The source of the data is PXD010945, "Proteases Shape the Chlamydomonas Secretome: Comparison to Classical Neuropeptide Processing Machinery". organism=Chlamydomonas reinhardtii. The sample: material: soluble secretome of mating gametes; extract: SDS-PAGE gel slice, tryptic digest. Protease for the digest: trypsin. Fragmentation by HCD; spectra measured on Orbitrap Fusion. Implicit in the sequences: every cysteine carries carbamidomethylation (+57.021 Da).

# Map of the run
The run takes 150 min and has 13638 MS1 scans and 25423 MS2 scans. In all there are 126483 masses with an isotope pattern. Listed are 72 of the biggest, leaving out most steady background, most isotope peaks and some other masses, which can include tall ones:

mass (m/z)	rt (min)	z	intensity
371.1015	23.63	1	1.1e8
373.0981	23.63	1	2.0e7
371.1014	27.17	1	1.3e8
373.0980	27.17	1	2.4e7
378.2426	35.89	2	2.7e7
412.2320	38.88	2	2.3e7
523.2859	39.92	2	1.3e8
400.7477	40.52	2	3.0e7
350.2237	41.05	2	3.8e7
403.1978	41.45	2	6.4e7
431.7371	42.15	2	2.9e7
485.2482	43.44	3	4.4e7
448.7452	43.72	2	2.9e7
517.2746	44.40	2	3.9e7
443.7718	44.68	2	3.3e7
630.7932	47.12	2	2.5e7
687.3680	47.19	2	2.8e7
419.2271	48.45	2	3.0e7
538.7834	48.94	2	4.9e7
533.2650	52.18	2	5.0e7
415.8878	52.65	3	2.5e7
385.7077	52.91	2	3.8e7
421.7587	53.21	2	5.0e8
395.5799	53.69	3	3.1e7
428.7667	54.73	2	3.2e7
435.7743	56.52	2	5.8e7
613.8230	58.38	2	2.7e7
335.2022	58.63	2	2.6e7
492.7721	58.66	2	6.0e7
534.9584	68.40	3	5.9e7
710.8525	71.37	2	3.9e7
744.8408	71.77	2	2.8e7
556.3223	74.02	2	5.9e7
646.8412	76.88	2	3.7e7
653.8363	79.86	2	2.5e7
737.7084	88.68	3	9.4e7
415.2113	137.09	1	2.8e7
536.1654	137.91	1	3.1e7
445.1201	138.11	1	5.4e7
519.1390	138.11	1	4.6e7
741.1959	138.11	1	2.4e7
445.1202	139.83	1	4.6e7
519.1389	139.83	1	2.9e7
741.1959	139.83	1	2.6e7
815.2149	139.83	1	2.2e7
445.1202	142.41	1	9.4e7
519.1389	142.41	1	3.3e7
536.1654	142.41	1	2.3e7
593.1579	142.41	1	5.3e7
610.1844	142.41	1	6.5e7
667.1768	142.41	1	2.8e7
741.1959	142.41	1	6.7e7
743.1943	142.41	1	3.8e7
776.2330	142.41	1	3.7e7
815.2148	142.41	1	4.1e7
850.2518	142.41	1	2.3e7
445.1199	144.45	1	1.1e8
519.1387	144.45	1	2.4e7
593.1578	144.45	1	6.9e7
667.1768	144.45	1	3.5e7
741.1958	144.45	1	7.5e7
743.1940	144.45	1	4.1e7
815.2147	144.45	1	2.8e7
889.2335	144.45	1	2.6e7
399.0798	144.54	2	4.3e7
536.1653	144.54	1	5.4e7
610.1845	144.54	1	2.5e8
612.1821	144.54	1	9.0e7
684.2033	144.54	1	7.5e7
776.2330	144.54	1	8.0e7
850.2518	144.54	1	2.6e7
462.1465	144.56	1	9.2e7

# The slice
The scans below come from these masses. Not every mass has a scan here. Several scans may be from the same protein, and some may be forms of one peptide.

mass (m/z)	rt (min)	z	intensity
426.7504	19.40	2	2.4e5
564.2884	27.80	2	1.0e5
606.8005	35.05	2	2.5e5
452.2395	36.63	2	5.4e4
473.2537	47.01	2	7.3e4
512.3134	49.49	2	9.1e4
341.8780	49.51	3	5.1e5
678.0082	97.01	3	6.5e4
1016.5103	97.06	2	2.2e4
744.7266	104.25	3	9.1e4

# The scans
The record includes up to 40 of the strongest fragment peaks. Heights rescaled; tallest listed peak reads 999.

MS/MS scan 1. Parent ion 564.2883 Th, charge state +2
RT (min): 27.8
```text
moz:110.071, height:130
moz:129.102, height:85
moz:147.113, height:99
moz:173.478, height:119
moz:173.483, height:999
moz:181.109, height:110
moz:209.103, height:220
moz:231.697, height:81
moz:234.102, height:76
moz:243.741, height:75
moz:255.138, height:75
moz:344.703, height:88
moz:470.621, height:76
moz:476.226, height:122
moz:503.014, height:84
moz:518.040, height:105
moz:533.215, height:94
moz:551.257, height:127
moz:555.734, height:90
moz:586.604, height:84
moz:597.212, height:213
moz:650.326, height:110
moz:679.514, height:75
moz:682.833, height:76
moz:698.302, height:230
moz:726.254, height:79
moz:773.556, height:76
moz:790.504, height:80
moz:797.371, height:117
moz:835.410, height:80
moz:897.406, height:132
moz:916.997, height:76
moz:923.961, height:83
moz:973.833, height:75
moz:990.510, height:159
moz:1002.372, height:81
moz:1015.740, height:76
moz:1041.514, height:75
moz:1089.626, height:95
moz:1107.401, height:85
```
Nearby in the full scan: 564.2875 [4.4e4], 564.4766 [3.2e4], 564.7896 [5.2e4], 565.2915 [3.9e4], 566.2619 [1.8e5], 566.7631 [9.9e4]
Best hit: HADLNVTTEK
Posterior probability: 0.99
From: Uncharacterized protein (A8JGT2)
Ion assignments: 209.103 is b2; 990.510 is y9; 110.071 is imm. H; 551.257 is b5; 181.109 is a2; 650.326 is b6; 147.113 is y1; 129.102 is y1-H2O

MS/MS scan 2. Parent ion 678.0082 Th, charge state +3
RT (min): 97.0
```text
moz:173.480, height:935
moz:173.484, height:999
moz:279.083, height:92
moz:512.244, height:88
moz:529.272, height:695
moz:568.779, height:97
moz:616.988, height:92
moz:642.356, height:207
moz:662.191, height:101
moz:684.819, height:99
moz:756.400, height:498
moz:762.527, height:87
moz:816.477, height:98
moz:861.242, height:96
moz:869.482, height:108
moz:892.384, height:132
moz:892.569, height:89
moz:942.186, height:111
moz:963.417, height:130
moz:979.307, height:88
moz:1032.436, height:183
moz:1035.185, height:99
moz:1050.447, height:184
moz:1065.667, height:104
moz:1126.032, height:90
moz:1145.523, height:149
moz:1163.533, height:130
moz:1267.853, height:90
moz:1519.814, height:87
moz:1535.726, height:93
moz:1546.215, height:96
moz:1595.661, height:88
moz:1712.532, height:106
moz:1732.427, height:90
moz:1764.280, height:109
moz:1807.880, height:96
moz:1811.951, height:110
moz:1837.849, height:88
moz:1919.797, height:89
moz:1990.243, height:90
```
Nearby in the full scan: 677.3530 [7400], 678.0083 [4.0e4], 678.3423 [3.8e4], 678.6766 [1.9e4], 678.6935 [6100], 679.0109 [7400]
Best hit: (-17.03)-QGEDVHATAASLLNLPAGER
Posterior probability: 0.90
From: Uncharacterized protein (CHLRE_17g706600v5, A0A2K3CPA4)
Ion assignments: 529.272 is y5; 756.400 is y7; 642.356 is y6; 1050.447 is b11; 1032.436 is b11-H2O; 1145.523 is b12-H2O; 892.384 is b9; 963.417 is b10; 1163.533 is b12; 869.482 is y8; 512.244 is y5-NH3

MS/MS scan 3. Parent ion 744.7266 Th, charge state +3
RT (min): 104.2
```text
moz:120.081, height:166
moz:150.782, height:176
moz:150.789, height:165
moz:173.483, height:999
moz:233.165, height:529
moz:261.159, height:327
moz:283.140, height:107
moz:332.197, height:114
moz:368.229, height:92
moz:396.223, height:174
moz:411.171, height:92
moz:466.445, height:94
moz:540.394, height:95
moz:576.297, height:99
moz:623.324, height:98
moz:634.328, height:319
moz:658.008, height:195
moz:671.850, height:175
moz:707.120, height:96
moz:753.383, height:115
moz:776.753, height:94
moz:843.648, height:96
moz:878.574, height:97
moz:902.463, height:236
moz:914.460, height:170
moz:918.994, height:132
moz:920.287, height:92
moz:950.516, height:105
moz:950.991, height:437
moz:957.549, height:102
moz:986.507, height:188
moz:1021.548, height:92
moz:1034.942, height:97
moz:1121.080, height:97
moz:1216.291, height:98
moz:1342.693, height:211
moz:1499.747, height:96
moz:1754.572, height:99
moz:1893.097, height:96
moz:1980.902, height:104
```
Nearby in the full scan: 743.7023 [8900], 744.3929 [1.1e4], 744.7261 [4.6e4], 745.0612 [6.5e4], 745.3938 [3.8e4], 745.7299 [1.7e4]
Best hit: FLAPGGALYPSHASIFM(+15.99)APIR
Posterior probability: 0.90
From: Protein arginine N-methyltransferase domain-containing protein (CHLRE_12g558100v5, A8JGX5)
Ion assignments: 233.165 is a2; 950.991 is y18(2+); 261.159 is b2; 634.328 is y18(3+); 902.463 is y17(2+); 1342.693 is y12; 658.008 is y19(3+); 986.507 is y19(2+); 671.850 is y12(2+); 396.223 is PGGAL internal; 120.081 is imm. F; 918.994 is y18-CH4SO(2+); 753.383 is y13(2+); 332.197 is b3; 283.140 is APGG internal; 950.516 is y8; 957.549 is y9-CH4SO; 623.324 is y11(2+); 368.229 is y3-NH3; 1021.548 is y9

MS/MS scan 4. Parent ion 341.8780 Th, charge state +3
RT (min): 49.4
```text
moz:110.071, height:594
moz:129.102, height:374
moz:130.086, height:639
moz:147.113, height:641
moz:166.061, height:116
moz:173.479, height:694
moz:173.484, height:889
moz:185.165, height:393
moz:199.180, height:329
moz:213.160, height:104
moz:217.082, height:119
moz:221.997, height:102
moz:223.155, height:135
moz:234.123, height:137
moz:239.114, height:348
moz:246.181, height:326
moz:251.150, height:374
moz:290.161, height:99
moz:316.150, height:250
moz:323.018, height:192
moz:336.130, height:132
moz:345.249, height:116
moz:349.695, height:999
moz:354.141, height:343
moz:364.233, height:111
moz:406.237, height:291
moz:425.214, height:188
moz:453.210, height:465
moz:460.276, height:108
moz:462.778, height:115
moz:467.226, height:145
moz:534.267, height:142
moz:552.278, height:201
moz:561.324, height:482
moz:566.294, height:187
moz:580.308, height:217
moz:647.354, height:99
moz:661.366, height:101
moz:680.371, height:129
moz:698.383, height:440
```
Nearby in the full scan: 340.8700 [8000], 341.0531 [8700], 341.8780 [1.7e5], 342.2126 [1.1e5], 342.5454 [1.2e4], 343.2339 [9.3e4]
Best hit: VLLHTDVVK
Posterior probability: 0.99
From: Guanosine nucleotide diphosphate dissociation inhibitor (CHLRE_09g388467v5, A8J146)
Ion assignments: 349.695 is y6(2+); 147.113 is y1; 130.086 is y1-NH3; 110.071 is imm. H; 561.324 is y5; 453.210 is HTDV internal; 698.383 is y6; 185.165 is a2; 129.102 is y1-H2O; 251.150 is LH internal; 239.114 is HT internal; 354.141 is HTD internal; 246.181 is y2; 406.237 is y7(2+); 316.150 is TDV internal; 467.226 is LHTD internal; 223.155 is LH-CO internal; 336.130 is HTD-H2O internal; 680.371 is y6-H2O; 217.082 is TD internal; 345.249 is y3; 462.778 is y8(2+); 364.233 is LLH internal; 460.276 is y4; 213.160 is b2; 661.366 is b6-H2O

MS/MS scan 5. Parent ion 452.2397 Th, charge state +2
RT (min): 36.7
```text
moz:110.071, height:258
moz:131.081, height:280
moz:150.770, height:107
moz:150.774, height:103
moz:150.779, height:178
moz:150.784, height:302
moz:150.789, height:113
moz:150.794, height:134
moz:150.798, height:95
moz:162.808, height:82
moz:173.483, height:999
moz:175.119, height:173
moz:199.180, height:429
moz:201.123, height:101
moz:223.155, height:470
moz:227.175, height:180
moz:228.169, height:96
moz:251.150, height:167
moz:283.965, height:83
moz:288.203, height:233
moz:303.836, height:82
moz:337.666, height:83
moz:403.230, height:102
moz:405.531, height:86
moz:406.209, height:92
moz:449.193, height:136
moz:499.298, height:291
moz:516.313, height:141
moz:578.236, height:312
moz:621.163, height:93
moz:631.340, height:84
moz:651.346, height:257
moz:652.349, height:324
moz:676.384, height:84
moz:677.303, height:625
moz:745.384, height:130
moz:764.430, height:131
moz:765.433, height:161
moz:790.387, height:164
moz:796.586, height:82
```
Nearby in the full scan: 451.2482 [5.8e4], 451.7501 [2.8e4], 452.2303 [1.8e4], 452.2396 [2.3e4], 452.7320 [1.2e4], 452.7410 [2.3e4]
Best hit: LLVECNR
Posterior probability: 0.90
From: Uncharacterized protein (CHLRE_10g424850v5, A8IC90)
Ion assignments: 677.303 is y5; 199.180 is a2; 578.236 is y4; 227.175 is b2; 175.119 is y1; 790.387 is y6; 449.193 is y3

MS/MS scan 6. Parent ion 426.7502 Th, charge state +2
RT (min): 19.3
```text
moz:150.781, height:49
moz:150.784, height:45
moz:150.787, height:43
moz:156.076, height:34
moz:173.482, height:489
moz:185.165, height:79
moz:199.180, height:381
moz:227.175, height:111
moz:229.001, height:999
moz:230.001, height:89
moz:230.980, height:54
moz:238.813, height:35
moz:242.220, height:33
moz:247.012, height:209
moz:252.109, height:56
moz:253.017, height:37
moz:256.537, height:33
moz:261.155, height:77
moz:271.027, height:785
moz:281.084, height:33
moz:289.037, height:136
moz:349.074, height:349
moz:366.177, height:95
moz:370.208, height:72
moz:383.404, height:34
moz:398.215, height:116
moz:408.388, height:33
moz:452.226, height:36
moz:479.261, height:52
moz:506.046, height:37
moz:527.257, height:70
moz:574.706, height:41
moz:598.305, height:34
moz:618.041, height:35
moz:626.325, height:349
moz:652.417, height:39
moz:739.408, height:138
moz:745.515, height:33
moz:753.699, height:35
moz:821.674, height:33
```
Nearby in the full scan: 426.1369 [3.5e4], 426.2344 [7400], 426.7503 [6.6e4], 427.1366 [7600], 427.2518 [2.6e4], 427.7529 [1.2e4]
Best hit: LLVEHNK
Posterior probability: 0.99
From: Protein arginine N-methyltransferase domain-containing protein (CHLRE_12g558100v5, A8JGX5)
Ion assignments: 199.180 is a2; 626.325 is y5; 739.408 is y6; 398.215 is y3; 227.175 is b2; 366.177 is VEH internal; 261.155 is y2; 370.208 is y6(2+); 527.257 is y4; 479.261 is LVEH internal

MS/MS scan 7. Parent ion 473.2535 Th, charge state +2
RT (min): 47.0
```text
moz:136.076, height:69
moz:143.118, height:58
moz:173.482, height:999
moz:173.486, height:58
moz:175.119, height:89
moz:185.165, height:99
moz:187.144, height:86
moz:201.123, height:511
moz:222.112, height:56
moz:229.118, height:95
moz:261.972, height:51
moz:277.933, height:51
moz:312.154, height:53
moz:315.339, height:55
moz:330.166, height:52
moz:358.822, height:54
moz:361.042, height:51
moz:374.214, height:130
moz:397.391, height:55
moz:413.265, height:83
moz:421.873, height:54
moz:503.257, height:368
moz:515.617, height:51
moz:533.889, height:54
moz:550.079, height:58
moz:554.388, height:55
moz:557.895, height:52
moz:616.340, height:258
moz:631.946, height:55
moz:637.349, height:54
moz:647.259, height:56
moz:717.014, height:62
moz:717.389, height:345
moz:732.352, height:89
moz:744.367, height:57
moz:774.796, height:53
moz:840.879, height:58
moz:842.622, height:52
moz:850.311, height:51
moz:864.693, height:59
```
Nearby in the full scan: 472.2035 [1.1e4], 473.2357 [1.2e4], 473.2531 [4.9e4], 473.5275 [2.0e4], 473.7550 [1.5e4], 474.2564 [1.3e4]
Best hit: DLTLEAQR
Posterior probability: 0.99
From: riboflavin kinase (CHLRE_06g311600v5, A8IM09)
Ion assignments: 201.123 is a2; 503.257 is y4; 717.389 is y6; 616.340 is y5; 374.214 is y3; 229.118 is b2; 175.119 is y1; 312.154 is b3-H2O; 330.166 is b3

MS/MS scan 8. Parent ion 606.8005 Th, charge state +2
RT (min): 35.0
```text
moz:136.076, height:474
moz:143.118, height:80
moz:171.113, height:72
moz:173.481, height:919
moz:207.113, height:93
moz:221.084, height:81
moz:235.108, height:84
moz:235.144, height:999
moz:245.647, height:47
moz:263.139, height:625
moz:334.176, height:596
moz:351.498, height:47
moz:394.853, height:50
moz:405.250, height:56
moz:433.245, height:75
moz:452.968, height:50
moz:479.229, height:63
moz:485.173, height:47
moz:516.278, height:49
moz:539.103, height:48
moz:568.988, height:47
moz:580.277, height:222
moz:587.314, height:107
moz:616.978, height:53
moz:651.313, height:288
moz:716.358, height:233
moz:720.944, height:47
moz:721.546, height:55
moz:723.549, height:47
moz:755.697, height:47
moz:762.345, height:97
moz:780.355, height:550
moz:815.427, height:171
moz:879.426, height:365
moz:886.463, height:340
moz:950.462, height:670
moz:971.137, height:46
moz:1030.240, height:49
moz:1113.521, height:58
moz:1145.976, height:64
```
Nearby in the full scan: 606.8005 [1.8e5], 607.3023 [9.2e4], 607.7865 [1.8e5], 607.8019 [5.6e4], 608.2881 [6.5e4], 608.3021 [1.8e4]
Best hit: VYAVEATNM(+15.99)AK
Posterior probability: 0.99
From: Protein arginine N-methyltransferase domain-containing protein (CHLRE_12g558100v5, A8JGX5)
Ion assignments: 235.144 is a2; 950.462 is y9; 263.139 is b2; 334.176 is b3; 780.355 is y7; 136.076 is imm. Y; 879.426 is y8; 886.463 is y9-CH4SO; 651.313 is y6; 716.358 is b7-H2O; 580.277 is y5; 815.427 is y8-CH4SO; 587.314 is y6-CH4SO; 762.345 is y7-H2O; 207.113 is YA-CO internal; 235.108 is YA internal; 143.118 is AV-CO internal; 433.245 is b4; 171.113 is AV internal; 479.229 is y4; 1113.521 is y10; 405.250 is a4; 516.278 is y5-CH4SO

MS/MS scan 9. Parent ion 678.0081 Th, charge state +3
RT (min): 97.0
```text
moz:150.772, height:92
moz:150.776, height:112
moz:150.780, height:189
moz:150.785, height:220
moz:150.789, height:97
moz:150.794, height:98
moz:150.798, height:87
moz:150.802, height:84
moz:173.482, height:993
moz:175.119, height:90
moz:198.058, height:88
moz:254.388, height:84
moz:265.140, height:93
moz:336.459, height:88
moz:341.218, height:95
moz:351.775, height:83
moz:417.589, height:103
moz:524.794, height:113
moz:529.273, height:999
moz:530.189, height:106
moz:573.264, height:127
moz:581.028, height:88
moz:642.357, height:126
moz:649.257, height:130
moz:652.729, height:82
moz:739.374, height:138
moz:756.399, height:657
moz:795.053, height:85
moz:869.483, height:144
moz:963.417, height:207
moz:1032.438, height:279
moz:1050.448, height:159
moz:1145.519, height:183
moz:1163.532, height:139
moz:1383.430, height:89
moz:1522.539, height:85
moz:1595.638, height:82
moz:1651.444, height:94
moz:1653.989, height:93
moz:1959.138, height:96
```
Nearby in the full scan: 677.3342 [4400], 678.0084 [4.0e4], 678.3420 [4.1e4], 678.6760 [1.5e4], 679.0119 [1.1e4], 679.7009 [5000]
Same precursor as scan 2 and at about the same time. Shared peaks include that scan's b10, b11, b12, y5, y6, y7 and y8.
Best hit: (-17.03)-QGEDVHATAASLLNLPAGER
Posterior probability: 0.90
From: Uncharacterized protein (CHLRE_17g706600v5, A0A2K3CPA4)
Ion assignments: 529.273 is y5; 756.399 is y7; 1032.438 is b11-H2O; 963.417 is b10; 1145.519 is b12-H2O; 1050.448 is b11; 869.483 is y8; 1163.532 is b12; 739.374 is y7-NH3; 649.257 is b6; 573.264 is b12-H2O(2+); 642.357 is y6; 341.218 is LLN internal; 265.140 is y5(2+); 175.119 is y1

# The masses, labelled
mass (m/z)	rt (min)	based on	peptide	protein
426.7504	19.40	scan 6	LLVEHNK	Protein arginine N-methyltransferase domain-containing protein (A8JGX5)
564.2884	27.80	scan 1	HADLNVTTEK	Uncharacterized protein (A8JGT2)
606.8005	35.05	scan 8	VYAVEATNM(+15.99)AK	Protein arginine N-methyltransferase domain-containing protein (A8JGX5)
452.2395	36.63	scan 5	LLVECNR	Uncharacterized protein (A8IC90)
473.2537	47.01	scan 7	DLTLEAQR	riboflavin kinase (A8IM09)
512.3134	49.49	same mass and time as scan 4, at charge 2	VLLHTDVVK	Guanosine nucleotide diphosphate dissociation inhibitor (A8J146)
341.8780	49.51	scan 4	VLLHTDVVK	Guanosine nucleotide diphosphate dissociation inhibitor (A8J146)
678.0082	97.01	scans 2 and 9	(-17.03)-QGEDVHATAASLLNLPAGER	Uncharacterized protein (A0A2K3CPA4)
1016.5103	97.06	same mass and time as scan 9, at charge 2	(-17.03)-QGEDVHATAASLLNLPAGER	Uncharacterized protein (A0A2K3CPA4)
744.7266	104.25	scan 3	FLAPGGALYPSHASIFM(+15.99)APIR	Protein arginine N-methyltransferase domain-containing protein (A8JGX5)

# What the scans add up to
- Scans 3, 6 and 8: 3 peptides of Protein arginine N-methyltransferase domain-containing protein (CHLRE_12g558100v5, A8JGX5). These scans cover residues 88-98, 102-108 and 157-177 of its 378 residues.